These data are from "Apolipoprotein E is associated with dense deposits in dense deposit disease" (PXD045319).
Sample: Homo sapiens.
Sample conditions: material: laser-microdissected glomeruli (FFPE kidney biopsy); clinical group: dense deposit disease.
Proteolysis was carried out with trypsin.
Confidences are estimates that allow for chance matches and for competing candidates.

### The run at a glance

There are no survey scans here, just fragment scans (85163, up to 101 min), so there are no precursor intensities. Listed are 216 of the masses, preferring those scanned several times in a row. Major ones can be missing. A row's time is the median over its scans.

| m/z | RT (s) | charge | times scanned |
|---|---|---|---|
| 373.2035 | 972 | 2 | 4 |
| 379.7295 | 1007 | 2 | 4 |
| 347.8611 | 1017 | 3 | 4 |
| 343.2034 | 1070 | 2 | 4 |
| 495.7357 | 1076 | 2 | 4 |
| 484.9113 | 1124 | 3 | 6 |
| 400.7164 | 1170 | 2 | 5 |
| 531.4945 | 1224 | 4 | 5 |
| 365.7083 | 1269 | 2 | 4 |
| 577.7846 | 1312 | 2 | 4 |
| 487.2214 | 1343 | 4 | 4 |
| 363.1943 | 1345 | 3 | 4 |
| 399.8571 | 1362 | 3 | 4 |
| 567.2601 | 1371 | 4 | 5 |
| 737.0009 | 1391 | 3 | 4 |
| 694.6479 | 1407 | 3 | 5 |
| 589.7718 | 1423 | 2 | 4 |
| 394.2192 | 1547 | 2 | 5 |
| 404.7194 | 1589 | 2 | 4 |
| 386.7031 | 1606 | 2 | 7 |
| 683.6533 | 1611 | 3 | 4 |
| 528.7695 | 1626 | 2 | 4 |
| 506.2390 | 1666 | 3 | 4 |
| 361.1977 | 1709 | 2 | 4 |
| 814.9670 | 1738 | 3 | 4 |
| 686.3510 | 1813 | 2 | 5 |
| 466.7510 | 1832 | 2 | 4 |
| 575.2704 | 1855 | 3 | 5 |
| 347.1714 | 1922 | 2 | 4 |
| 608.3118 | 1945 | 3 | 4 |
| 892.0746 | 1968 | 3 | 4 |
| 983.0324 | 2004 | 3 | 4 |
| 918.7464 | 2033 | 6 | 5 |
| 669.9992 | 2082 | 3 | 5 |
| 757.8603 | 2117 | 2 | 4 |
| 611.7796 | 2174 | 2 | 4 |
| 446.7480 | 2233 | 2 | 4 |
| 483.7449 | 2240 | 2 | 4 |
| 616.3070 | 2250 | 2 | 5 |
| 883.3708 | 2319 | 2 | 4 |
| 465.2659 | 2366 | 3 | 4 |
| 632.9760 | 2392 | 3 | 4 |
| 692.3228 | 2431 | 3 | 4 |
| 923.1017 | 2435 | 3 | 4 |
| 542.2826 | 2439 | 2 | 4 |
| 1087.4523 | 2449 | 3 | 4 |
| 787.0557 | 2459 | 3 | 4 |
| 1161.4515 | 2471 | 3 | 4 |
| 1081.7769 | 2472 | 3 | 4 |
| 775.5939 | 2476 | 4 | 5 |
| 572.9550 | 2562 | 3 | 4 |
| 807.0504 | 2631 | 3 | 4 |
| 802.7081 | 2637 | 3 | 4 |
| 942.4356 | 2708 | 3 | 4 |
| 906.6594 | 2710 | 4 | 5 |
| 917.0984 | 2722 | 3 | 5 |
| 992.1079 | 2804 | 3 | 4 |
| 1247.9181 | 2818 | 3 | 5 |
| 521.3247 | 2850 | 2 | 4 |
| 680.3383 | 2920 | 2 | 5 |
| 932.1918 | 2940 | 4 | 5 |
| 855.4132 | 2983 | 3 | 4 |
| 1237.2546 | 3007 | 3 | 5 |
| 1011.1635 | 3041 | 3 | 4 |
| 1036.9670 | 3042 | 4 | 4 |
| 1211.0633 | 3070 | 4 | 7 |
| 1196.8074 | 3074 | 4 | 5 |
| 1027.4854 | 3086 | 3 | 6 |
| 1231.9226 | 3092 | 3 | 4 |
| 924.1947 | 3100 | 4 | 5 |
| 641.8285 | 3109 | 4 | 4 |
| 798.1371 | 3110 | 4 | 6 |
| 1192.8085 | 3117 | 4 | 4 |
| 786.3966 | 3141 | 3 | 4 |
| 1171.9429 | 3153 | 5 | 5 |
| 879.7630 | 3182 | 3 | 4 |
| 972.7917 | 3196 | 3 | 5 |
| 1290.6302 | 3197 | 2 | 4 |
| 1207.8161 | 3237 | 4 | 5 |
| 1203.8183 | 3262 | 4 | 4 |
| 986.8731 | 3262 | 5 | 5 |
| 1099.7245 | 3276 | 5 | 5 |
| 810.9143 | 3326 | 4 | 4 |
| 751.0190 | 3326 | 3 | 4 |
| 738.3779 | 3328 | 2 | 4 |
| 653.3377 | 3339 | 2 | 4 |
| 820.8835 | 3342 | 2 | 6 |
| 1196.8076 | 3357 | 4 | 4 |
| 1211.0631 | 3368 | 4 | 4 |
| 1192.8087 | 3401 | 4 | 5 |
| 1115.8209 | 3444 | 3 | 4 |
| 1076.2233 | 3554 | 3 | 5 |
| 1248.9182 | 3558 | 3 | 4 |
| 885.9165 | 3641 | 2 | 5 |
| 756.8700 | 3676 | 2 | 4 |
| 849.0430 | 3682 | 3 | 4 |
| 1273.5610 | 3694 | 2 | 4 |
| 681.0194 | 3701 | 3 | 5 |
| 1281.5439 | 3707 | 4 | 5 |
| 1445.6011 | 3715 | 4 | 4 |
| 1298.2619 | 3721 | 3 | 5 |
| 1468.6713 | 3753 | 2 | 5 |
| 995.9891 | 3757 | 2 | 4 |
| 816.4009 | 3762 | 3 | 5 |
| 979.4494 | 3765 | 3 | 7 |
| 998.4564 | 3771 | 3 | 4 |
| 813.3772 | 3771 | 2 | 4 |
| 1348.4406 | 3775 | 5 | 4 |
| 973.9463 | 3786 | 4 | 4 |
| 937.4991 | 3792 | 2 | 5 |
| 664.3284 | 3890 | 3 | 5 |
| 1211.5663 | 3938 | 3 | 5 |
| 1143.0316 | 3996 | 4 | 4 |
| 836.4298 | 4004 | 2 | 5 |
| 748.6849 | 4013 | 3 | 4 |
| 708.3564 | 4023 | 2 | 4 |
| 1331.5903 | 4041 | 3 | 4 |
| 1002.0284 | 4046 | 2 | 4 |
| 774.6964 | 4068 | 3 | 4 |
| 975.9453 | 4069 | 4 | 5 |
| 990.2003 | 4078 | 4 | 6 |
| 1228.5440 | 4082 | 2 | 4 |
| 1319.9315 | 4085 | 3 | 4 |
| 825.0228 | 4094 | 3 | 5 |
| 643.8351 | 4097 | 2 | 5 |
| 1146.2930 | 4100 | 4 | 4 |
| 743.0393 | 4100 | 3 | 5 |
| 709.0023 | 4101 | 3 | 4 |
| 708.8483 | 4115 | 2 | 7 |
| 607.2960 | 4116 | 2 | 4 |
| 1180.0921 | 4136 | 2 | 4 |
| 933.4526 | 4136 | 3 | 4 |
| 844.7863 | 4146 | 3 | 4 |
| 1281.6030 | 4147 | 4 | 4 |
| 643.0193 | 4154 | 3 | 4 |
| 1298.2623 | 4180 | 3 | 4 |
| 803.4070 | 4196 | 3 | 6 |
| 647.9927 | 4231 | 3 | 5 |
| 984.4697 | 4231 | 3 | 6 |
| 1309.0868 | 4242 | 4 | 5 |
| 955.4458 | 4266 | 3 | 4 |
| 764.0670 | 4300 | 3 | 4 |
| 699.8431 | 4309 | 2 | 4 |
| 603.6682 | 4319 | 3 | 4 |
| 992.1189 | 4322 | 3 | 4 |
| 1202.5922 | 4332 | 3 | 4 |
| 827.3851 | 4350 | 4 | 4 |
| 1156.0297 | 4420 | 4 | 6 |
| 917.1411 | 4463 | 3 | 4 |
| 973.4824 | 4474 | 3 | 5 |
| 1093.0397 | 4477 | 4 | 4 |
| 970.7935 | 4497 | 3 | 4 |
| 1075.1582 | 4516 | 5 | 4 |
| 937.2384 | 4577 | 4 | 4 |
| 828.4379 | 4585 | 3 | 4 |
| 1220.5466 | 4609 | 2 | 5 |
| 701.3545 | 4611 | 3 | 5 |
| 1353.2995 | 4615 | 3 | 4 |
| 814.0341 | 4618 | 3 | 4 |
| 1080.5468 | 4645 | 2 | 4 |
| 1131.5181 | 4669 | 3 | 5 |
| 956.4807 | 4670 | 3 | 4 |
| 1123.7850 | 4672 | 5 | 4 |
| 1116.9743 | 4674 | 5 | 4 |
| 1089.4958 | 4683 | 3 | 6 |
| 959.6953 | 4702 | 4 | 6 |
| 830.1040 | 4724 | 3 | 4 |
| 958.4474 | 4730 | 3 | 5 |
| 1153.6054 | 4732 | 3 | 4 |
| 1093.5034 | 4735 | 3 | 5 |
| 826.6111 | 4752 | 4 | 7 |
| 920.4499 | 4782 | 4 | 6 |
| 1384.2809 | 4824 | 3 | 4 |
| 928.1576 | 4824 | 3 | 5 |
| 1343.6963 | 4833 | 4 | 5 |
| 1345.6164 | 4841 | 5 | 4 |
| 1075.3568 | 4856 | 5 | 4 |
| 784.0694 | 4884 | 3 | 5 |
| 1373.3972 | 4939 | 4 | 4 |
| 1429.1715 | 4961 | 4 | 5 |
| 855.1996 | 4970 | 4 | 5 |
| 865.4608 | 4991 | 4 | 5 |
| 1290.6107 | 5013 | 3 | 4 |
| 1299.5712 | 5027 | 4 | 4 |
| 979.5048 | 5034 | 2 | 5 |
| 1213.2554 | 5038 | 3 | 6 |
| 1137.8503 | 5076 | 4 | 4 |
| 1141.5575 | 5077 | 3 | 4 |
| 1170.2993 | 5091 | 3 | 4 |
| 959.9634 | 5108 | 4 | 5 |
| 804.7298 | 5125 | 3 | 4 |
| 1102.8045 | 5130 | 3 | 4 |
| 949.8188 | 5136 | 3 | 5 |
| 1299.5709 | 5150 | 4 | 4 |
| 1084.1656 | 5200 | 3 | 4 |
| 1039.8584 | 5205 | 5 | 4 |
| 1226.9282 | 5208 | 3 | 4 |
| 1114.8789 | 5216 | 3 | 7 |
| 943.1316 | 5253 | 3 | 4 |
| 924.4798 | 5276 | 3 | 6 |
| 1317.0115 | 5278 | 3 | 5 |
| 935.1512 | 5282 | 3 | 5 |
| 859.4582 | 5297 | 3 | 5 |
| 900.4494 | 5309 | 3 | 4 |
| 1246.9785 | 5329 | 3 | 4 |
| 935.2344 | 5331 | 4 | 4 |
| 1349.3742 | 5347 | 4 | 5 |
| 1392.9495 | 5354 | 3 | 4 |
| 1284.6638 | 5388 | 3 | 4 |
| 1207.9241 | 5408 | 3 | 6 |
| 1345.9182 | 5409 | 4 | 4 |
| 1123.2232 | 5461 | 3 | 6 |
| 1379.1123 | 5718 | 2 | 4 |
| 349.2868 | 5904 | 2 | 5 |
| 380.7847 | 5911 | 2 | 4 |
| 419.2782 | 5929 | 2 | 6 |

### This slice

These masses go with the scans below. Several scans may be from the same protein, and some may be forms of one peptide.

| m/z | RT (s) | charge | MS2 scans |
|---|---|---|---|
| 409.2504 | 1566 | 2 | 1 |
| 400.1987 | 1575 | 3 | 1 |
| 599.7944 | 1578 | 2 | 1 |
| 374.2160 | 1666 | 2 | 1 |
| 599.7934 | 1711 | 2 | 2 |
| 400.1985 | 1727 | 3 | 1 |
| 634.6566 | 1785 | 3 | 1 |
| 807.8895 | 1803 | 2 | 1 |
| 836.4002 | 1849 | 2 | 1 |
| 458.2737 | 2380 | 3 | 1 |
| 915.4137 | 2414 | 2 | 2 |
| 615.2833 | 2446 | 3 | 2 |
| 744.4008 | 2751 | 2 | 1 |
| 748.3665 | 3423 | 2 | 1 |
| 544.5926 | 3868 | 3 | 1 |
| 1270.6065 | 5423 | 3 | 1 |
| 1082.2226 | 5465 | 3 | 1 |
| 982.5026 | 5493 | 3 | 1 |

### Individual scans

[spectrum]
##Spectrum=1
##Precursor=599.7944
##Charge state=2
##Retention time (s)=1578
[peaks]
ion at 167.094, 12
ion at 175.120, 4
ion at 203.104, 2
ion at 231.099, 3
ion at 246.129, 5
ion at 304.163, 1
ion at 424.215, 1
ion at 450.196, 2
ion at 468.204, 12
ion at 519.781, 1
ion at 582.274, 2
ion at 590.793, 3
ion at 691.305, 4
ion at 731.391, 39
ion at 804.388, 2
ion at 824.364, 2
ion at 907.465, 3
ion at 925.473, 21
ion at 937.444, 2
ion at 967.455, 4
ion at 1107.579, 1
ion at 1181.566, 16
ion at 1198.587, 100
Ions assigned: 175.120: y1+ +R | 731.391: y6+ | 925.473: y7+ +H[Carbamidomethyl] | 519.781: y8++ +L | 468.204: b3+ +C[Carbamidomethyl]LH[Carbamidomethyl] | 824.364: b6+ +PC[Carbamidomethyl]V | 937.444: b7+ +I | 907.465: y7-H2O+ | 450.196: b3-H2O+ | 246.129: a2+ | 590.793: p-H2O++ | 1198.587: p+
Interpretation: C[Carbamidomethyl]LH[Carbamidomethyl]PC[Carbamidomethyl]VISR
Reliability: 90%
Other contenders: none close
Source protein: Complement factor H (CFH, P08603) (or a close relative)

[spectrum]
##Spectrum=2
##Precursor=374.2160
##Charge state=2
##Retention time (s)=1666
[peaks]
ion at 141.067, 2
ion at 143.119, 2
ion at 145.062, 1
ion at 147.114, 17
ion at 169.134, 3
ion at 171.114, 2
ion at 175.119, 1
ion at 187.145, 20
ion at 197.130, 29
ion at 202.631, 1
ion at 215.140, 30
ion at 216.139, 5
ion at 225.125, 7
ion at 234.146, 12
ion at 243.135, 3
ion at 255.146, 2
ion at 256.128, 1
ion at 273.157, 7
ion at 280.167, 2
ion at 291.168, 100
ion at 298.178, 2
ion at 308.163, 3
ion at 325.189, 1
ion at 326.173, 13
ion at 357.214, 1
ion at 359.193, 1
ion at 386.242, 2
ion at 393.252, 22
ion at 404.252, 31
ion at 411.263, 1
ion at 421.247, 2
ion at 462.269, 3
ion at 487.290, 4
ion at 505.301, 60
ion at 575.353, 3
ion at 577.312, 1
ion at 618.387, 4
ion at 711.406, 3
Ions assigned: 147.114: y1+ +K | 234.146: y2+ +S | 291.168: y3+ +G | 404.252: y4+ +I | 202.631: y4++ | 505.301: y5+ +T | 618.387: y6+ +L | 243.135: b2+ +EL | 273.157: y3-H2O+ | 386.242: y4-H2O+ | 487.290: y5-H2O+ | 225.125: b2-H2O+ | 326.173: b3-H2O+ | 215.140: a2+ | 143.119: int(IG-CO) | 145.062: int(GS) | 171.114: int(IG) | 359.193: int(TIGS)
Interpretation: ELTIGSK
Reliability: 90%
Other contenders: ELTLGSK 10%
The I/L forms fit the peaks equally well.
Source protein: Protein S100-A6 (S100A6, P06703) (or a close relative)

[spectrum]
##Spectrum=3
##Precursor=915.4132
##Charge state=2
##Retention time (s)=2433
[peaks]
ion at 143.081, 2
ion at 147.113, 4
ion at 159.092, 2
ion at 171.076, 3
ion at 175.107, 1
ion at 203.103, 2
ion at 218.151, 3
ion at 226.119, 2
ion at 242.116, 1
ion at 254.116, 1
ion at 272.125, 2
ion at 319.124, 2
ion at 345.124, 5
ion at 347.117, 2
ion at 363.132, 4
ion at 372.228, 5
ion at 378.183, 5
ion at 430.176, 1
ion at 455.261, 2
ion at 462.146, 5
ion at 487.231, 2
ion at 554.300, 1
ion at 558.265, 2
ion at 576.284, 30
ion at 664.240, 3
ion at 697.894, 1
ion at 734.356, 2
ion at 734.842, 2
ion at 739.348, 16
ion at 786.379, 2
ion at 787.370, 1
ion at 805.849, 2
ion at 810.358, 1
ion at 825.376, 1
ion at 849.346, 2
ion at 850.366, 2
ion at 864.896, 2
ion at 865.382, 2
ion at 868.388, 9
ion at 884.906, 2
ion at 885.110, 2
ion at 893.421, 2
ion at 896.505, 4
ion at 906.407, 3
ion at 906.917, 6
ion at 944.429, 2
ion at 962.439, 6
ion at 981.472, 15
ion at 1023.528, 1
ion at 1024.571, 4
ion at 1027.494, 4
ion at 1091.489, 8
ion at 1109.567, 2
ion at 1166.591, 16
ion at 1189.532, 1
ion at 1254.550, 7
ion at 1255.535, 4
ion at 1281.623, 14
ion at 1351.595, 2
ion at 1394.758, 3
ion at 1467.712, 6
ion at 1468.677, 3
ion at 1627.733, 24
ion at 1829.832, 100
Ions assigned: 147.113: y1+ +K | 218.151: y2+ +A | 378.183: y3+ +C[Carbamidomethyl] | 576.284: y5+ +PT | 739.348: y6+ +Y | 868.388: y7+ +E | 981.472: y8+ +L | 1109.567: y9+ +K | 1166.591: y10+ +G | 1281.623: y11+ +D | 1467.712: y12+ +W | 734.356: y12++ | 1627.733: y13+ +C[Carbamidomethyl] | 864.896: y14++ +T | 203.103: b2+ +TT | 363.132: b3+ +C[Carbamidomethyl] | 664.240: b5+ +WD | 849.346: b7+ +GK | 962.439: b8+ +L | 1091.489: b9+ +E | 1254.550: b10+ +Y | 1351.595: b11+ +P | 558.265: y5-H2O+ | 850.366: y7-H2O+ | 805.849: y13-NH3++ | 345.124: b3-H2O+ | 944.429: b8-H2O+ | 175.107: a2+ | 906.407: p-H2O++ | 906.917: p-NH3++ | 1829.832: p+ | 319.124: int(C[Carbamidomethyl]W-CO) | 347.117: int(C[Carbamidomethyl]W) | 430.176: int(PTC[Carbamidomethyl]A) | 462.146: int(C[Carbamidomethyl]WD) | 487.231: int(WDGK) | 159.092: immonium W
Interpretation: TTC[Carbamidomethyl]WDGKLEYPTC[Carbamidomethyl]AK
Reliability: 99%
Other contenders: none close
Source protein: Complement factor H (CFH, P08603) (or a close relative)

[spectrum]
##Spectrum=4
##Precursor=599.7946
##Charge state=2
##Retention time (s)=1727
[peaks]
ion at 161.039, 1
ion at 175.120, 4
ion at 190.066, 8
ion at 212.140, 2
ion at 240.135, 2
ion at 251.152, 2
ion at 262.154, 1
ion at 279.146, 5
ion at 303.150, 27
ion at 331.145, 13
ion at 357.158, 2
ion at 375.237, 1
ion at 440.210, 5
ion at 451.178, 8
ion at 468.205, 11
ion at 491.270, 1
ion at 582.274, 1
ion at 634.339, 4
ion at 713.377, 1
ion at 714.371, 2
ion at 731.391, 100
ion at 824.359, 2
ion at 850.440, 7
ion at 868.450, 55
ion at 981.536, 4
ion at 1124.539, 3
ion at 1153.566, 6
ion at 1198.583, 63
Same precursor as scan 1, but 2 min later. A modification may sit on another residue here, which would move the fragments between the two sites. Shared peaks include scan 1's b3+, b6+, y1+ and y6+.
Ions assigned: 175.120: y1+ +R | 262.154: y2+ +S | 375.237: y3+ +I | 634.339: y5+ +C[Carbamidomethyl]V | 731.391: y6+ +P | 868.450: y7+ +H | 981.536: y8+ +L | 491.270: y8++ | 331.145: b2+ +[Carbamidomethyl]-C[Carbamidomethyl]L | 468.205: b3+ +H | 824.359: b6+ +PC[Carbamidomethyl]V | 713.377: y6-H2O+ | 714.371: y6-NH3+ | 850.440: y7-H2O+ | 190.066: a1+ | 303.150: a2+ | 440.210: a3+ | 1198.583: p+ | 251.152: int(LH)
Interpretation: [Carbamidomethyl]-C[Carbamidomethyl]LHPC[Carbamidomethyl]VISR
Reliability: 90%
Other contenders: none close
Source protein: Complement factor H (CFH, P08603) (or a close relative)

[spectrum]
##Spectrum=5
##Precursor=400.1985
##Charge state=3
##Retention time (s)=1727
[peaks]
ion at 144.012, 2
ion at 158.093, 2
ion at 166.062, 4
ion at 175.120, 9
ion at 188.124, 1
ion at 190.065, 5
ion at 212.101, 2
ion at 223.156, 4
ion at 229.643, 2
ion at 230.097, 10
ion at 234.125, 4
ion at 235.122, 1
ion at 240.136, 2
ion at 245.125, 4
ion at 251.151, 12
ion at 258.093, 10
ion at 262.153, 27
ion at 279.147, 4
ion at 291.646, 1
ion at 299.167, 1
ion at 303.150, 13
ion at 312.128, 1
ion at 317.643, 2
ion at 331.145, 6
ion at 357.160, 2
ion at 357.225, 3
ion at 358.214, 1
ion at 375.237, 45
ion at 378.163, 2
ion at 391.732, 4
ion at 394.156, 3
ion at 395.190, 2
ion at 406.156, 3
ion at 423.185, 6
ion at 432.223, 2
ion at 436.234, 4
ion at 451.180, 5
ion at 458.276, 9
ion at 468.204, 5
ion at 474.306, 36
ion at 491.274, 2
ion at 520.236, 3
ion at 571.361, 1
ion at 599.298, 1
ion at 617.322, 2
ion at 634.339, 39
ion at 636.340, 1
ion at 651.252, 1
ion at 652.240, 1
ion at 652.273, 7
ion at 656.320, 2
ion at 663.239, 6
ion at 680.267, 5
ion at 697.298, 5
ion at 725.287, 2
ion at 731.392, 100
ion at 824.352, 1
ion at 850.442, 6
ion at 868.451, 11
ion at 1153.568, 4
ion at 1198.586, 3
The same neutral mass as scan 1, in a different charge state, but 2 min later. A modification may sit on another residue here, which would move the fragments between the two sites. Shared peaks include that scan's b3+, b6+, y1+ and y6+.
Ions assigned: 175.120: y1+ +R | 262.153: y2+ +S | 375.237: y3+ +I | 188.124: y3++ | 474.306: y4+ +V | 634.339: y5+ +C[Carbamidomethyl] | 731.392: y6+ +P | 868.451: y7+ +H | 491.274: y8++ +L | 331.145: b2+ +[Carbamidomethyl]-C[Carbamidomethyl]L | 468.204: b3+ +H | 725.287: b5+ +PC[Carbamidomethyl] | 824.352: b6+ +V | 158.093: y1-NH3+ | 245.125: y2-NH3+ | 357.225: y3-H2O+ | 358.214: y3-NH3+ | 850.442: y7-H2O+ | 190.065: a1+ | 303.150: a2+ | 697.298: a5+ | 1198.586: p+ | 223.156: int(LH-CO) | 230.097: int(PC[Carbamidomethyl]-CO) | 235.122: int(HP) | 251.151: int(LH) | 258.093: int(PC[Carbamidomethyl]) | 357.160: int(PC[Carbamidomethyl]V)
Interpretation: [Carbamidomethyl]-C[Carbamidomethyl]LHPC[Carbamidomethyl]VISR
Reliability: 90%
Other contenders: none close
Source protein: Complement factor H (CFH, P08603) (or a close relative)

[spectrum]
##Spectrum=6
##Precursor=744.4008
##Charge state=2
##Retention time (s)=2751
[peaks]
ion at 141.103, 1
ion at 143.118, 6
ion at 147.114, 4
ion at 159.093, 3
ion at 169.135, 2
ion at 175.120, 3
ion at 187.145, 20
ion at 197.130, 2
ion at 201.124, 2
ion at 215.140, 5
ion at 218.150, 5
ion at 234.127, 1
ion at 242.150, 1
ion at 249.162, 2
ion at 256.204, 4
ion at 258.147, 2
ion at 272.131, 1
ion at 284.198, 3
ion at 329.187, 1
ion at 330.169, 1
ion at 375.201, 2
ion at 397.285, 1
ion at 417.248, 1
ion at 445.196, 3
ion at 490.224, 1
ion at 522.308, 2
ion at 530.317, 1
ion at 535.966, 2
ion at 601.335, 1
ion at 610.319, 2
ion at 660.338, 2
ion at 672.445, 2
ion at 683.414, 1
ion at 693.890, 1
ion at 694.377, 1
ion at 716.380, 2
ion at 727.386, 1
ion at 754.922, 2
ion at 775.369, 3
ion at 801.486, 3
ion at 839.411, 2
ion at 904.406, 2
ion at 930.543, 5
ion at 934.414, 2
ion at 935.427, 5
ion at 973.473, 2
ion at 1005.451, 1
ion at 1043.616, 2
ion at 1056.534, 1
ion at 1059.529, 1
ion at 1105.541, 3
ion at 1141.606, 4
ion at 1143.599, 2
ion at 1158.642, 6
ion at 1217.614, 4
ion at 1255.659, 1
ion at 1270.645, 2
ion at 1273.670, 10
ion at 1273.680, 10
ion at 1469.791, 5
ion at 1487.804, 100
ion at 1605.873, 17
Ions assigned: 147.114: y1+ +K | 218.150: y2+ +A | 417.248: y4+ +AQ | 672.445: y6+ +K[Methyl]L | 801.486: y7+ +E | 930.543: y8+ +E | 1043.616: y9+ +L | 522.308: y9++ | 1158.642: y10+ +D | 1273.670: y11+ +D | 693.890: y12++ +I | 215.140: b2+ +TI | 330.169: b3+ +D | 445.196: b4+ +D | 1270.645: b11+ | 201.124: y2-NH3+ | 329.187: y3-NH3+ | 1141.606: y10-NH3+ | 1255.659: y11-H2O+ | 197.130: b2-H2O+ | 187.145: a2+ | 1487.804: p+
Interpretation: TIDDLEEK[Methyl]LAQAK
Reliability: 85%
Other contenders: none close
Source protein: Tropomyosin alpha-4 chain (TPM4, P67936)

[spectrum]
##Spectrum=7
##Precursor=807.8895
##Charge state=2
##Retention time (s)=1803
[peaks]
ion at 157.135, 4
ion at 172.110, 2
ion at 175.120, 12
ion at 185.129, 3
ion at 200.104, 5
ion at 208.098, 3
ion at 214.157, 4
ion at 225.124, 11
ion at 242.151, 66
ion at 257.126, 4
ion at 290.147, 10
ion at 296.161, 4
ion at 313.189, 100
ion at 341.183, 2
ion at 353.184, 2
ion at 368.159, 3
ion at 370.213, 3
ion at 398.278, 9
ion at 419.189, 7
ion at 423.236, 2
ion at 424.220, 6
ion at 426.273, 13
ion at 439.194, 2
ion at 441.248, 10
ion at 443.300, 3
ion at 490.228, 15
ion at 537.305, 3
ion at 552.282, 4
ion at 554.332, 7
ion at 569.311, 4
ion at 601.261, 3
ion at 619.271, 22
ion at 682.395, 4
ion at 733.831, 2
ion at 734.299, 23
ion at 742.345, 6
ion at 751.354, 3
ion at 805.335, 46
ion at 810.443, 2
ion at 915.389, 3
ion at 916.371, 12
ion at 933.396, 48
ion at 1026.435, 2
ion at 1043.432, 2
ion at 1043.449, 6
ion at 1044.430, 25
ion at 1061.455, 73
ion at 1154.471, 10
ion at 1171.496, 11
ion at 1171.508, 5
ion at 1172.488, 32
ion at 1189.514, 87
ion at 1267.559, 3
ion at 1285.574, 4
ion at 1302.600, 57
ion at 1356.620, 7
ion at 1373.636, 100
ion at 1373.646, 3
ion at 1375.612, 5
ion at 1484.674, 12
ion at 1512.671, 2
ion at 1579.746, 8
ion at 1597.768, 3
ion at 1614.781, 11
Ions assigned: 175.120: y1+ +R | 290.147: y2+ +D | 419.189: y3+ +E | 490.228: y4+ +A | 619.271: y5+ +E | 734.299: y6+ +D | 805.335: y7+ +A | 933.396: y8+ +Q | 1061.455: y9+ +Q | 1189.514: y10+ +Q | 1302.600: y11+ +L | 1373.636: y12+ +A | 751.354: y13++ +Q | 242.151: b2+ +IQ | 313.189: b3+ +A | 426.273: b4+ +L | 554.332: b5+ +Q | 682.395: b6+ +Q | 810.443: b7+ +Q | 601.261: y5-H2O+ | 915.389: y8-H2O+ | 916.371: y8-NH3+ | 1043.449: y9-H2O+ | 1044.430: y9-NH3+ | 1171.496: y10-H2O+ | 1172.488: y10-NH3+ | 1285.574: y11-NH3+ | 1356.620: y12-NH3+ | 1484.674: y13-NH3+ | 742.345: y13-H2O++ | 225.124: b2-NH3+ | 296.161: b3-NH3+ | 537.305: b5-NH3+ | 214.157: a2+ | 398.278: a4+ | 1614.781: p+ | 157.135: int(AL-CO) | 172.110: int(QA-CO) | 185.129: int(AL) | 200.104: int(QA) | 257.126: int(QQ) | 370.213: int(LQQ) | 441.248: int(QALQ)
Interpretation: IQALQQQADEAEDR
Reliability: 99%
Other contenders: none close
Source protein: Tropomyosin alpha-4 chain (TPM4, P67936)

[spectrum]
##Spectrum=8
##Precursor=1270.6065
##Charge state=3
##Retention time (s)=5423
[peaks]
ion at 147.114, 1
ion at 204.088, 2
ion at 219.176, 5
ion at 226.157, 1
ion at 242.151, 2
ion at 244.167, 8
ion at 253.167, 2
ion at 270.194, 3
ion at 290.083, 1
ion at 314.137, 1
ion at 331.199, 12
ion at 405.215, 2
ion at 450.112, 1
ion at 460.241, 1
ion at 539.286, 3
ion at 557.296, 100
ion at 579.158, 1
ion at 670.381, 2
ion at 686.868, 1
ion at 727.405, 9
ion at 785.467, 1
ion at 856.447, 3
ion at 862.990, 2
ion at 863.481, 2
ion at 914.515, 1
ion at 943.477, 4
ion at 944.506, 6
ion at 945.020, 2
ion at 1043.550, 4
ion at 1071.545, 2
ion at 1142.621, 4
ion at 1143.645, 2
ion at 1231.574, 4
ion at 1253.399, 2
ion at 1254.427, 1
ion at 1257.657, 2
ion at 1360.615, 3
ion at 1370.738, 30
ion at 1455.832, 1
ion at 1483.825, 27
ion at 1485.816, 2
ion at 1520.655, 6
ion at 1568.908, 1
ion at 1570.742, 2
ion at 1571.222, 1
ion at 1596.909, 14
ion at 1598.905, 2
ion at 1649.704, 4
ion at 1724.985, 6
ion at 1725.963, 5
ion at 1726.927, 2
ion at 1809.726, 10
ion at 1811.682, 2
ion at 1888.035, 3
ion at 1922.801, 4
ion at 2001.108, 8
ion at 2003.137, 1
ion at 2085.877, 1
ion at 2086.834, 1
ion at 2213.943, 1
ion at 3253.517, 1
Ions assigned: 147.114: y1+ +K | 244.167: y2+ +P | 331.199: y3+ +S | 460.241: y4+ +E | 557.296: y5+ +P | 670.381: y6+ +I | 727.405: y7+ +G | 856.447: y8+ +E | 943.477: y9+ +S | 1071.545: y10+ +Q | 1231.574: y11+ +C[Carbamidomethyl] | 1360.615: y12+ +E | 1520.655: y13+ +C[Carbamidomethyl] | 1649.704: y14+ +E | 1809.726: y15+ +C[Carbamidomethyl] | 1922.801: y16+ +I | 2085.877: y17+ +Y | 2213.943: y18+ +Q | 270.194: b2+ +IR | 785.467: b7+ | 914.515: b8+ +E | 1043.550: b9+ +E | 1142.621: b10+ +V | 1370.738: b12+ +EV | 1483.825: b13+ +I | 1596.909: b14+ +L | 1724.985: b15+ +Q | 862.990: b15++ | 1888.035: b16+ +Y | 944.506: b16++ | 2001.108: b17+ +I | 1570.742: b26++ | 3253.517: b27+ +I | 226.157: y2-H2O+ | 539.286: y5-H2O+ | 253.167: b2-NH3+ | 1455.832: a13+ | 1568.908: a14+ | 242.151: int(LQ) | 290.083: int(C[Carbamidomethyl]E) | 314.137: int(PES) | 405.215: int(LQY) | 450.112: int(C[Carbamidomethyl]EC[Carbamidomethyl]) | 579.158: int(C[Carbamidomethyl]EC[Carbamidomethyl]E)
Interpretation: IRPLGFTEEVEVILQYIC[Carbamidomethyl]EC[Carbamidomethyl]EC[Carbamidomethyl]QSEGIPESPK
Reliability: 99%
Other contenders: none close
Source protein: Integrin beta-1 (ITGB1, P05556)

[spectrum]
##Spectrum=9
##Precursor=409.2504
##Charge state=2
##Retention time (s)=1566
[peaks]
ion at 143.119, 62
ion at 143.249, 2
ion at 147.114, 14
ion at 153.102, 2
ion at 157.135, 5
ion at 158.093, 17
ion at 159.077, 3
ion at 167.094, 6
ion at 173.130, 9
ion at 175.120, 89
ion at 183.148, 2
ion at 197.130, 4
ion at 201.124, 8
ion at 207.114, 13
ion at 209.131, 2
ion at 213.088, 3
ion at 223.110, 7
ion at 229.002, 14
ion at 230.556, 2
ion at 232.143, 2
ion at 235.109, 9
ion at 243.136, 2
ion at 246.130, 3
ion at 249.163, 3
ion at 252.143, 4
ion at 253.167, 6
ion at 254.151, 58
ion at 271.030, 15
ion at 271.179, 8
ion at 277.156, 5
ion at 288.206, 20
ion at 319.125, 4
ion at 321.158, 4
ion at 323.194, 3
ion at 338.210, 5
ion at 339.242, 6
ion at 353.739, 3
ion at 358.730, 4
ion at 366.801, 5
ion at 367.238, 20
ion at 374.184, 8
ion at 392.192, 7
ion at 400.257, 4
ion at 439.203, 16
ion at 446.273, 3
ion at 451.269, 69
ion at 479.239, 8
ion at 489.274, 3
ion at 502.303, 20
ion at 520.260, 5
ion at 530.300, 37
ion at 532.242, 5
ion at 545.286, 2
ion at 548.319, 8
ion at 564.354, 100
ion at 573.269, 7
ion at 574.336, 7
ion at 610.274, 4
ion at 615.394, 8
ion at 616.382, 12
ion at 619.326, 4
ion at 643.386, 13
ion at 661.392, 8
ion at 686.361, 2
Ions assigned: 175.120: y1+ +R | 288.206: y2+ +L | 564.354: y4+ +YL | 197.130: b2+ +VP | 254.151: b3+ +G | 530.300: b5+ +YL | 643.386: b6+ +L | 158.093: y1-NH3+ | 271.179: y2-NH3+ | 502.303: a5+ | 615.394: a6+ | 249.163: int(YL-CO) | 277.156: int(YL)
Interpretation: VPGYLLR
Reliability: 45%
Other contenders: none close
Source protein: Protein FAM110A (FAM110A, Q9BQ89), if the peptide is right

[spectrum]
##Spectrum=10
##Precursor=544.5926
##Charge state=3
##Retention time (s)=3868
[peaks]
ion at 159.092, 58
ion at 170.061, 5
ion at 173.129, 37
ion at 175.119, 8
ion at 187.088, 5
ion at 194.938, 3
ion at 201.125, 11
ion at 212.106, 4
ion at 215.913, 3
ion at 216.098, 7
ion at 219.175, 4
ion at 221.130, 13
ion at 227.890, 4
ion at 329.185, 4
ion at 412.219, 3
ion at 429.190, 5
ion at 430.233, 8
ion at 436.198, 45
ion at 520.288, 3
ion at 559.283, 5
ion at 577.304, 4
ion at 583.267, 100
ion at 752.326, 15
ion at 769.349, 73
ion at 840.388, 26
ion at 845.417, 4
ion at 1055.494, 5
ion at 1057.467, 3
Ions assigned: 175.119: y1+ +R | 436.198: y3+ +TC[Carbamidomethyl] | 583.267: y4+ +F | 769.349: y5+ +W | 840.388: y6+ +A | 1055.494: y8+ +SQ | 201.125: b2+ +SL | 329.185: b3+ +Q | 430.233: b4+ +T | 577.304: b5+ +F | 752.326: y5-NH3+ | 412.219: b4-H2O+ | 559.283: b5-H2O+ | 845.417: b8-H2O+ | 173.129: a2+ | 216.098: int(SQ) | 159.092: immonium W
Interpretation: SLQTFSQAWFTC[Carbamidomethyl]R
Reliability: 99%
Other contenders: none close
Source protein: Bone marrow proteoglycan (PRG2, P13727)

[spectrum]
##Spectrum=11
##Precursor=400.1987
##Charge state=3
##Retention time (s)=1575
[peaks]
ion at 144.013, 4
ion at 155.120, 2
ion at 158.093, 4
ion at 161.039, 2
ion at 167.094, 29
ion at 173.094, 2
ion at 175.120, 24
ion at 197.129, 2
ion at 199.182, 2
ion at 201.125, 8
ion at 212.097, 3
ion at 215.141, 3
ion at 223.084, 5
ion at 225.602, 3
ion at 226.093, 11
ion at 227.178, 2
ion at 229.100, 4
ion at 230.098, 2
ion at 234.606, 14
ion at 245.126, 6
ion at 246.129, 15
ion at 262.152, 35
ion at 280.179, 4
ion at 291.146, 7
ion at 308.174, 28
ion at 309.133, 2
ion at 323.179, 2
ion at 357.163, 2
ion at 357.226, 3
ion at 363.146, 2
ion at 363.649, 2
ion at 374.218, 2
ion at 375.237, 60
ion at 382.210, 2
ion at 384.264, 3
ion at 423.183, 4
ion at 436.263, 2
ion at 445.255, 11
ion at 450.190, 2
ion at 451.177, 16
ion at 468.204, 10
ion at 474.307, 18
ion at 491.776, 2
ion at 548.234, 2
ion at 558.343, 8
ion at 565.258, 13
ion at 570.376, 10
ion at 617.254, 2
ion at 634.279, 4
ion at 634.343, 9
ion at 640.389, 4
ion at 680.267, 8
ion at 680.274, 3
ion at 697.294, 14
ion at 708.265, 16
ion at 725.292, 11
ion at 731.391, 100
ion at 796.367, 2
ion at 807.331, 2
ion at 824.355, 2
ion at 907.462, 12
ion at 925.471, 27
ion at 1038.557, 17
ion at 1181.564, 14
Same neutral mass as scan 1, at another charge and at about the same time. Recurring here: scan 1's b3+, b6+, y1+, y6+ and y7+.
Ions assigned: 175.120: y1+ +R | 262.152: y2+ +S | 375.237: y3+ +I | 474.307: y4+ +V | 634.343: y5+ +C[Carbamidomethyl] | 731.391: y6+ +P | 925.471: y7+ +H[Carbamidomethyl] | 1038.557: y8+ +L | 468.204: b3+ +C[Carbamidomethyl]LH[Carbamidomethyl] | 234.606: b3++ | 565.258: b4+ +P | 725.292: b5+ +C[Carbamidomethyl] | 363.146: b5++ | 824.355: b6+ +V | 158.093: y1-NH3+ | 245.126: y2-NH3+ | 357.226: y3-H2O+ | 907.462: y7-H2O+ | 450.190: b3-H2O+ | 225.602: b3-H2O++ | 246.129: a2+ | 697.294: a5+ | 796.367: a6+ | 201.125: int(IS) | 280.179: int(LH[Carbamidomethyl]-CO) | 308.174: int(LH[Carbamidomethyl]) | 357.163: int(PC[Carbamidomethyl]V)
Interpretation: C[Carbamidomethyl]LH[Carbamidomethyl]PC[Carbamidomethyl]VISR
Reliability: 90%
Other contenders: none close
Source protein: Complement factor H (CFH, P08603) (or a close relative)

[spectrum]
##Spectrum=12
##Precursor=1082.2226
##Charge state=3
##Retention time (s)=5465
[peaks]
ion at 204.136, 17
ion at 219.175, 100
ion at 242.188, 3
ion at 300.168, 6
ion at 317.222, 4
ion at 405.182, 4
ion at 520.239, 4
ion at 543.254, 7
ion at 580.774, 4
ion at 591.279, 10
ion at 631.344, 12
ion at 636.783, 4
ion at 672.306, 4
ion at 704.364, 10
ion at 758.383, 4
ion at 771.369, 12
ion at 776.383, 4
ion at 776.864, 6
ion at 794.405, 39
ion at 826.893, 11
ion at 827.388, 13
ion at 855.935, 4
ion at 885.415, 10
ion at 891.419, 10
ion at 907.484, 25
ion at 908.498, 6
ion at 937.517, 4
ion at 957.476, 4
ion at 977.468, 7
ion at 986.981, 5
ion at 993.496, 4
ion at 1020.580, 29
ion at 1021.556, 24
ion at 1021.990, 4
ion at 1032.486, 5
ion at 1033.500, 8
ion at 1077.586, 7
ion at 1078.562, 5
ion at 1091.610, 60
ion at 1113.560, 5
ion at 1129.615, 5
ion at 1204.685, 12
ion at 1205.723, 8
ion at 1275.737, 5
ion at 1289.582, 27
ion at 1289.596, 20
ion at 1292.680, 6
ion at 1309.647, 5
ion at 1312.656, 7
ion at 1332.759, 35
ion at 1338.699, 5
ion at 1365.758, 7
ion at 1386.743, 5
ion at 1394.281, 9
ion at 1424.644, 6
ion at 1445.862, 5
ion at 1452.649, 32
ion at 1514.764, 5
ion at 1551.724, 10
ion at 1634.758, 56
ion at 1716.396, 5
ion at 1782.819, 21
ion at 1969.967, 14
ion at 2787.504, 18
Ions assigned: 204.136: y2+ +KG | 317.222: y3+ +L | 631.344: y6+ +NEA | 794.405: y7+ +Y | 907.484: y8+ +I | 1020.580: y9+ +L | 1091.610: y10+ +A | 1204.685: y11+ +L | 1275.737: y12+ +A | 1332.759: y13+ +G | 1445.862: y14+ +L | 300.168: b2+ +[Carbamidomethyl]-NK | 543.254: b4+ +DQ | 672.306: b5+ +E | 771.369: b6+ +V | 885.415: b7+ +N | 1032.486: b8+ +F | 580.774: b9++ +Q | 1289.582: b10+ +E | 1452.649: b11+ +Y | 1551.724: b12+ +V | 826.893: b13++ +T | 1969.967: b16+ +FLG | 776.383: y7-H2O+ | 636.783: b10-NH3++ | 1634.758: b13-H2O+ | 1782.819: b14-NH3+ | 891.419: b14-H2O++ | 1424.644: a11+ | 242.188: int(LK) | 405.182: int(FQE) | 827.388: b13++ isotope
Interpretation: [Carbamidomethyl]-NKDQEVNFQEYVTFLGALALIYNEALKG
Reliability: 55%
Other contenders: NK[Carbamidomethyl]DQEVNFQEYVTFLGALALIYNEALKG 15%
The doubt is over which residue is modified.
Source protein: Protein S100-A6 (S100A6, P06703), if the peptide is right

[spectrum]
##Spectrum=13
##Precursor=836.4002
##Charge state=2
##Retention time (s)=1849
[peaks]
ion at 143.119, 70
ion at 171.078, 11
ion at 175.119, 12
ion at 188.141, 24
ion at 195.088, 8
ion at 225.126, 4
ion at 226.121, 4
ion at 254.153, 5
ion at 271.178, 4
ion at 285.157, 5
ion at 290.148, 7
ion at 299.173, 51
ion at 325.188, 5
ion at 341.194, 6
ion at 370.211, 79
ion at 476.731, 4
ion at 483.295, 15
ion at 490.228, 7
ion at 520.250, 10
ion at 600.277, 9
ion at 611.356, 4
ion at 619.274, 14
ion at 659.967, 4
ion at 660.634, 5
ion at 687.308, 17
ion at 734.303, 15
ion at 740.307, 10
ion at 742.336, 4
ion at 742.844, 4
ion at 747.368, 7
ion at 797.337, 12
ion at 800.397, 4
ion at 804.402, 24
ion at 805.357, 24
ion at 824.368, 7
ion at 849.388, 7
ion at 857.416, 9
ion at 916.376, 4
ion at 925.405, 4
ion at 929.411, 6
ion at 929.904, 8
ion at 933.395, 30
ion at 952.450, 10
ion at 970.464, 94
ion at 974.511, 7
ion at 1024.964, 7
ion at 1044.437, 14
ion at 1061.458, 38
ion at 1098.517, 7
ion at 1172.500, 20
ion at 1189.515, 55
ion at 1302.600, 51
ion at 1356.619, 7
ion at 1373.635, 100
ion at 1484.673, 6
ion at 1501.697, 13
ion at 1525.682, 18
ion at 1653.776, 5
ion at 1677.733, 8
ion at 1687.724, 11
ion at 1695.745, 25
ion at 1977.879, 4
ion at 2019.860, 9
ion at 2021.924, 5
Compared with scan 7, this peptide measures about 57.02 Da heavier. The peaks in common include scan 7's y4+, y5+, y6+, y8+, y9+, y10+, y11+ and y12+. Shifted by that mass: scan 7's b2+ to 299.173, b3+ to 370.211, b4+ to 483.295, b5+ to 611.356.
Ions assigned: 175.119: y1+ +R | 290.148: y2+ +D | 490.228: y4+ +AE | 619.274: y5+ +E | 734.303: y6+ +D | 933.395: y8+ +QA | 1061.458: y9+ +Q | 1189.515: y10+ +Q | 1302.600: y11+ +L | 1373.635: y12+ +A | 1501.697: y13+ +Q | 299.173: b2+ +[Carbamidomethyl]-IQ | 370.211: b3+ +A | 483.295: b4+ +L | 611.356: b5+ +Q | 916.376: y8-NH3+ | 1044.437: y9-NH3+ | 1172.500: y10-NH3+ | 1356.619: y12-NH3+ | 1484.673: y13-NH3+ | 742.844: y13-NH3++ | 143.119: a1+ | 271.178: a2+
Interpretation: [Carbamidomethyl]-IQALQQQADEAEDR
Reliability: 90%
Other contenders: none close
Source protein: Tropomyosin alpha-4 chain (TPM4, P67936)

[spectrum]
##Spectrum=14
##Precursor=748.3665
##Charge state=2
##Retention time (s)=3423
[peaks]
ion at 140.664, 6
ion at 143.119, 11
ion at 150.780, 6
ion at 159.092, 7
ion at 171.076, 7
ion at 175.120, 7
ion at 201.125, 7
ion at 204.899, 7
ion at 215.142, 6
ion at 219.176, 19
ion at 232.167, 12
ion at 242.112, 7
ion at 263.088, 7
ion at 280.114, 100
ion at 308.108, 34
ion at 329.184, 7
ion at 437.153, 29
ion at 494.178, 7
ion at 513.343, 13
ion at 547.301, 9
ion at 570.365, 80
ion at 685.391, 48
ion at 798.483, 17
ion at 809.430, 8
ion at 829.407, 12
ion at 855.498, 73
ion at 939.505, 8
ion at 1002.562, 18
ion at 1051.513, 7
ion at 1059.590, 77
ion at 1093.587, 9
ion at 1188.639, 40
Ions assigned: no ion series assigned
Interpretation: unidentified

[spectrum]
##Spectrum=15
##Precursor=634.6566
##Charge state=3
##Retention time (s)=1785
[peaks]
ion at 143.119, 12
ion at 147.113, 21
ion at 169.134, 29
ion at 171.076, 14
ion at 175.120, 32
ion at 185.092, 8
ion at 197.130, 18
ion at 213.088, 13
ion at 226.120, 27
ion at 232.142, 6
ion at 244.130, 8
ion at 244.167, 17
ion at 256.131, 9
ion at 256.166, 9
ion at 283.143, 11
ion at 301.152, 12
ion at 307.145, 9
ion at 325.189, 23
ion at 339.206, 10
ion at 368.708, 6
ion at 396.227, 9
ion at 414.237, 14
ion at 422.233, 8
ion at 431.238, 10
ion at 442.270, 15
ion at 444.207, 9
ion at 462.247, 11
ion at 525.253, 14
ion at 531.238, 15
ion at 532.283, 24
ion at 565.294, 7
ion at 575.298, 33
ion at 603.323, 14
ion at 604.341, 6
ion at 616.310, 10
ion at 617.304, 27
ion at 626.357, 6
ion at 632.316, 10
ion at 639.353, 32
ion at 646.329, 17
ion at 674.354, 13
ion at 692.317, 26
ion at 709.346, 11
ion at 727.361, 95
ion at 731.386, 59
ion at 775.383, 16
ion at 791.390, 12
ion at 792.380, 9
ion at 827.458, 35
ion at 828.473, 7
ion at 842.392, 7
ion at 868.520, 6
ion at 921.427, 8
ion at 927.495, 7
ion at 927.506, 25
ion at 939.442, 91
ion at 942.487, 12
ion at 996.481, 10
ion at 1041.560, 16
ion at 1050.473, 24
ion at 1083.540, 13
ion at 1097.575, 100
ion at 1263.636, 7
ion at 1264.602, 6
Ions assigned: 147.113: y1+ +K | 307.145: y2+ +C[Carbamidomethyl] | 444.207: y3+ +H | 531.238: y4+ +S | 727.361: y6+ +PV | 842.392: y7+ +D | 939.442: y8+ +P | 1263.636: y11+ +PVQ | 632.316: y11++ | 301.152: b2+ +[Carbamidomethyl]-DK | 414.237: b3+ +L | 639.353: b5+ +PQ | 368.708: b6++ +P | 709.346: y6-H2O+ | 921.427: y8-H2O+ | 1050.473: y9-NH3+ | 525.253: y9-H2O++ | 283.143: b2-H2O+ | 396.227: b3-H2O+ | 325.189: int(QPV) | 339.206: int(LPQ)
Interpretation: [Carbamidomethyl]-DKLPQPVQPDPVSHC[Carbamidomethyl]K
Reliability: 60%
Other contenders: DK[Carbamidomethyl]LPQPVQPDPVSHC[Carbamidomethyl]K 10%
The doubt is over which residue is modified.
Source protein: Integrin beta-1 (ITGB1, P05556), if the peptide is right

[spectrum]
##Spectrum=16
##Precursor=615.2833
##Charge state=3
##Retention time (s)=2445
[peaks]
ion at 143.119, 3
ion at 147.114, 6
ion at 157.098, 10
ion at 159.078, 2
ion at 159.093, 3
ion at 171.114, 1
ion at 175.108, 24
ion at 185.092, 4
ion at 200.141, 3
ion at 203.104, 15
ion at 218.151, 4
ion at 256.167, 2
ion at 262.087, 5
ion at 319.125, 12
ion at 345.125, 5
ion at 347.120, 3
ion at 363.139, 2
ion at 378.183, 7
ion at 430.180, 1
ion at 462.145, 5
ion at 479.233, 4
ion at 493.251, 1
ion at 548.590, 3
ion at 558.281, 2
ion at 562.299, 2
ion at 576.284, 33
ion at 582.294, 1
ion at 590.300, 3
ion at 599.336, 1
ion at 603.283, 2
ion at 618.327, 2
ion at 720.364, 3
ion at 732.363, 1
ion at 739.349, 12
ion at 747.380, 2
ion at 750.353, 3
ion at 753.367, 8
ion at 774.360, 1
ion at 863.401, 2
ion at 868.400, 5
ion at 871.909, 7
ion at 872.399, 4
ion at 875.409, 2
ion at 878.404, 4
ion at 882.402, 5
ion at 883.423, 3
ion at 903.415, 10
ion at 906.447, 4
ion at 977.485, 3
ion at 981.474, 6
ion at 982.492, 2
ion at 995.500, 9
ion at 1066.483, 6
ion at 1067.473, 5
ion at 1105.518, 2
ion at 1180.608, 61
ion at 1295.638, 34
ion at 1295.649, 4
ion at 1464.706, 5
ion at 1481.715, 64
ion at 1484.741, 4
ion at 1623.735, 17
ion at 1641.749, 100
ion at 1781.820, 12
Relative to scan 3, the neutral mass is about 14.02 Da heavier. Shared peaks include that scan's b3+, y1+, y2+, y3+, y5+, y6+, y7+ and y8+. Shifted by that mass: scan 3's b9+ to 1105.518, y10+ to 1180.608, y11+ to 1295.638, y12+ to 1481.715, y13+ to 1641.749.
Ions assigned: 147.114: y1+ +K | 218.151: y2+ +A | 378.183: y3+ +C[Carbamidomethyl] | 479.233: y4+ +T | 576.284: y5+ +P | 739.349: y6+ +Y | 868.400: y7+ +E | 981.474: y8+ +L | 562.299: y9++ +K[Methyl] | 1180.608: y10+ +G | 1295.638: y11+ +D | 1481.715: y12+ +W | 1641.749: y13+ +C[Carbamidomethyl] | 871.909: y14++ +T | 203.104: b2+ +TT | 363.139: b3+ +C[Carbamidomethyl] | 1105.518: b9+ | 200.141: y2-H2O+ | 558.281: y5-H2O+ | 582.294: y10-NH3++ | 1464.706: y12-NH3+ | 732.363: y12-H2O++ | 1623.735: y13-H2O+ | 185.092: b2-H2O+ | 345.125: b3-H2O+ | 175.108: a2+ | 262.087: int(TC[Carbamidomethyl]) | 319.125: int(C[Carbamidomethyl]W-CO) | 347.120: int(C[Carbamidomethyl]W) | 430.180: int(PTC[Carbamidomethyl]A) | 462.145: int(C[Carbamidomethyl]WD) | 159.093: immonium W
Interpretation: TTC[Carbamidomethyl]WDGK[Methyl]LEYPTC[Carbamidomethyl]AK
Reliability: 55%
Other contenders: TTC[Carbamidomethyl]WDGKLE[Methyl]YPTC[Carbamidomethyl]AK 30%
The doubt is over which residue is modified.
Source protein: Complement factor H (CFH, P08603) (or a close relative)

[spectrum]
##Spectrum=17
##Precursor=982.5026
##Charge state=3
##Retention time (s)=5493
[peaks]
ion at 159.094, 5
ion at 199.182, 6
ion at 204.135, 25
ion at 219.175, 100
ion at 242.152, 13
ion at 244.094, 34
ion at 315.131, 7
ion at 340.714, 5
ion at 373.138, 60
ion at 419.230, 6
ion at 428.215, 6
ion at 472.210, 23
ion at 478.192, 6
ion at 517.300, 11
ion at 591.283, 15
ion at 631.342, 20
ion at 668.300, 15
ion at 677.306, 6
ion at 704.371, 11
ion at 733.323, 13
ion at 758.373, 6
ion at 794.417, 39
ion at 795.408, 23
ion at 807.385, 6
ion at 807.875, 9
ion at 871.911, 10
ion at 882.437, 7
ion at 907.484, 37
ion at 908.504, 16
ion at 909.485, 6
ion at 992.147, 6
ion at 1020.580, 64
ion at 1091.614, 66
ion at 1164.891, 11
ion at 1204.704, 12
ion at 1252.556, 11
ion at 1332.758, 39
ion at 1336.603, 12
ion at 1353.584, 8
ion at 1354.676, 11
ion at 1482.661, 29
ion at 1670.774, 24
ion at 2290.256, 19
Ions assigned: 204.135: y2+ +KG | 517.300: y5+ +EAL | 631.342: y6+ +N | 794.417: y7+ +Y | 907.484: y8+ +I | 1020.580: y9+ +L | 1091.614: y10+ +A | 1204.704: y11+ +L | 1332.758: y13+ +GA | 244.094: b2+ +DQ | 373.138: b3+ +E | 472.210: b4+ +V | 733.323: b6+ +NF | 1252.556: b10+ | 1353.584: b11+ +T | 1670.774: b14+ +FLG | 1482.661: b12-H2O+ | 242.152: int(LGA) | 315.131: int(NEA) | 419.230: int(TFLG) | 428.215: int(NEAL) | 478.192: int(YNEA)
Interpretation: DQEVNFQEYVTFLGALALIYNEALKG
Reliability: 99%
Other contenders: none close
Source protein: Protein S100-A6 (S100A6, P06703)

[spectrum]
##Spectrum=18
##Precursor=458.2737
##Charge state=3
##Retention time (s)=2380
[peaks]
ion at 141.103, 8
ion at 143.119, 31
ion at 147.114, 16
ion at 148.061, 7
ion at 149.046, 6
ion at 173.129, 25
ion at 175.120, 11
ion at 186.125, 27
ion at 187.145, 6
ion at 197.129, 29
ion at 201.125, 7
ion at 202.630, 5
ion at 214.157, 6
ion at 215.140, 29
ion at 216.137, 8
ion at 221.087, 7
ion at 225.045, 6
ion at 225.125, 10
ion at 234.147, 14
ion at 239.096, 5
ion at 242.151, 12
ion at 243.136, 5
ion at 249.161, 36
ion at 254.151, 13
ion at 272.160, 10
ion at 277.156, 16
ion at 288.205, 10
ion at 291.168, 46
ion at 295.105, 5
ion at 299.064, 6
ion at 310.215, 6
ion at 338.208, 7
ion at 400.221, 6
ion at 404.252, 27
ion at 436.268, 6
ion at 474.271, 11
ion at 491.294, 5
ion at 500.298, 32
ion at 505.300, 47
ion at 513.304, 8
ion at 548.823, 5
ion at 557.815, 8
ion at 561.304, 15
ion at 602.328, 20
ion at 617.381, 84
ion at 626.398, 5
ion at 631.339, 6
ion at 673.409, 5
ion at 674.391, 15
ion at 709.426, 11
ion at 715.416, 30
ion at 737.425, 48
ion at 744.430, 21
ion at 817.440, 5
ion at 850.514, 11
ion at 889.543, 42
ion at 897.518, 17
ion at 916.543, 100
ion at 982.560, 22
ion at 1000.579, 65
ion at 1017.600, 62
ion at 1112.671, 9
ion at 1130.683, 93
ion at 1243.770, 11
Relative to scan 2, this peptide measures about 625.38 Da heavier. The peaks in common include scan 2's b2+, y1+, y2+, y3+, y4+, y4++ and y5+. Shifted by that mass: scan 2's y6+ to 1243.770 (y11+ here).
Ions assigned: 147.114: y1+ +K | 234.147: y2+ +S | 291.168: y3+ +G | 404.252: y4+ +I | 202.630: y4++ | 505.300: y5+ +T | 889.543: y8+ +K[Methyl]EL | 1017.600: y9+ +Q | 1130.683: y10+ +I | 1243.770: y11+ +L | 243.136: b2+ +EL | 626.398: b5+ +IQK[Methyl] | 216.137: y2-H2O+ | 436.268: y8-H2O++ | 1000.579: y9-NH3+ | 500.298: y9-H2O++ | 1112.671: y10-H2O+ | 225.125: b2-H2O+ | 338.208: b3-H2O+ | 737.425: b6-H2O+ | 850.514: b7-H2O+ | 215.140: a2+ | 214.157: int(IQ-CO) | 242.151: int(IQ) | 254.151: int(K[Methyl]E-H2O) | 272.160: int(K[Methyl]E) | 400.221: int(QK[Methyl]E) | 513.304: int(IQK[Methyl]E)
Interpretation: ELIQK[Methyl]ELTIGSK
Reliability: 75%
Other contenders: ELIQKE[Methyl]LTIGSK 10%
The doubt is over which residue is modified.
Source protein: Protein S100-A6 (S100A6, P06703)

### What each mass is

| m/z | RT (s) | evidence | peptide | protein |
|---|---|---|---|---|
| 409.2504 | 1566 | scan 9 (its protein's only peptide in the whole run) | VPGYLLR (only a guess) | FAM110A, if the peptide is right (rests on one peptide) |
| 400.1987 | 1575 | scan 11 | C[Carbamidomethyl]LH[Carbamidomethyl]PC[Carbamidomethyl]VISR | CFH (or a close relative) |
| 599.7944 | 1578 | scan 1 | C[Carbamidomethyl]LH[Carbamidomethyl]PC[Carbamidomethyl]VISR | CFH (or a close relative) |
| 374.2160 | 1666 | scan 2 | ELTIGSK | S100A6 (or a close relative) |
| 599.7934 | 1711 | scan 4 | [Carbamidomethyl]-C[Carbamidomethyl]LHPC[Carbamidomethyl]VISR | CFH (or a close relative) |
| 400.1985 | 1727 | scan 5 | [Carbamidomethyl]-C[Carbamidomethyl]LHPC[Carbamidomethyl]VISR | CFH (or a close relative) |
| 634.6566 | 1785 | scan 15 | [Carbamidomethyl]-DKLPQPVQPDPVSHC[Carbamidomethyl]K (uncertain) | ITGB1, if the peptide is right |
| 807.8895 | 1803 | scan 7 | IQALQQQADEAEDR | TPM4 |
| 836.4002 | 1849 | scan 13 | [Carbamidomethyl]-IQALQQQADEAEDR | TPM4 |
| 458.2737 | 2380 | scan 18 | ELIQK[Methyl]ELTIGSK (site uncertain) | S100A6 |
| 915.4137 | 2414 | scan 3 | TTC[Carbamidomethyl]WDGKLEYPTC[Carbamidomethyl]AK | CFH (or a close relative) |
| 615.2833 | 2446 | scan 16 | TTC[Carbamidomethyl]WDGK[Methyl]LEYPTC[Carbamidomethyl]AK (site uncertain) | CFH (or a close relative) |
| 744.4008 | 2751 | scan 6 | TIDDLEEK[Methyl]LAQAK | TPM4 |
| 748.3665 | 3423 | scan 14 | unknown | - |
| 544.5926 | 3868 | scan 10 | SLQTFSQAWFTC[Carbamidomethyl]R | PRG2 |
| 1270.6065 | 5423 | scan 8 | IRPLGFTEEVEVILQYIC[Carbamidomethyl]EC[Carbamidomethyl]EC[Carbamidomethyl]QSEGIPESPK | ITGB1 |
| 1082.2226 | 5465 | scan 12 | [Carbamidomethyl]-NKDQEVNFQEYVTFLGALALIYNEALKG (uncertain) | S100A6, if the peptide is right |
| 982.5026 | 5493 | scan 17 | DQEVNFQEYVTFLGALALIYNEALKG | S100A6 |

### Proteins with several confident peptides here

- Scans 1, 3, 4, 5, 11 and 16: 2 peptides of Complement factor H (CFH, P08603). These scans cover residues 1163-1171 and 1216-1230 of its 1231 residues. Each could also come from a close relative.
- Scans 2, 17 and 18: 3 peptides of Protein S100-A6 (S100A6, P06703). These scans cover residues 36-47 and 65-90 of its 90 residues. 1 of the peptides could also come from a close relative. Scan 12 may belong here too.
- Scans 6, 7 and 13: 2 peptides of Tropomyosin alpha-4 chain (TPM4, P67936). These scans cover residues 14-27 and 216-228 of its 248 residues.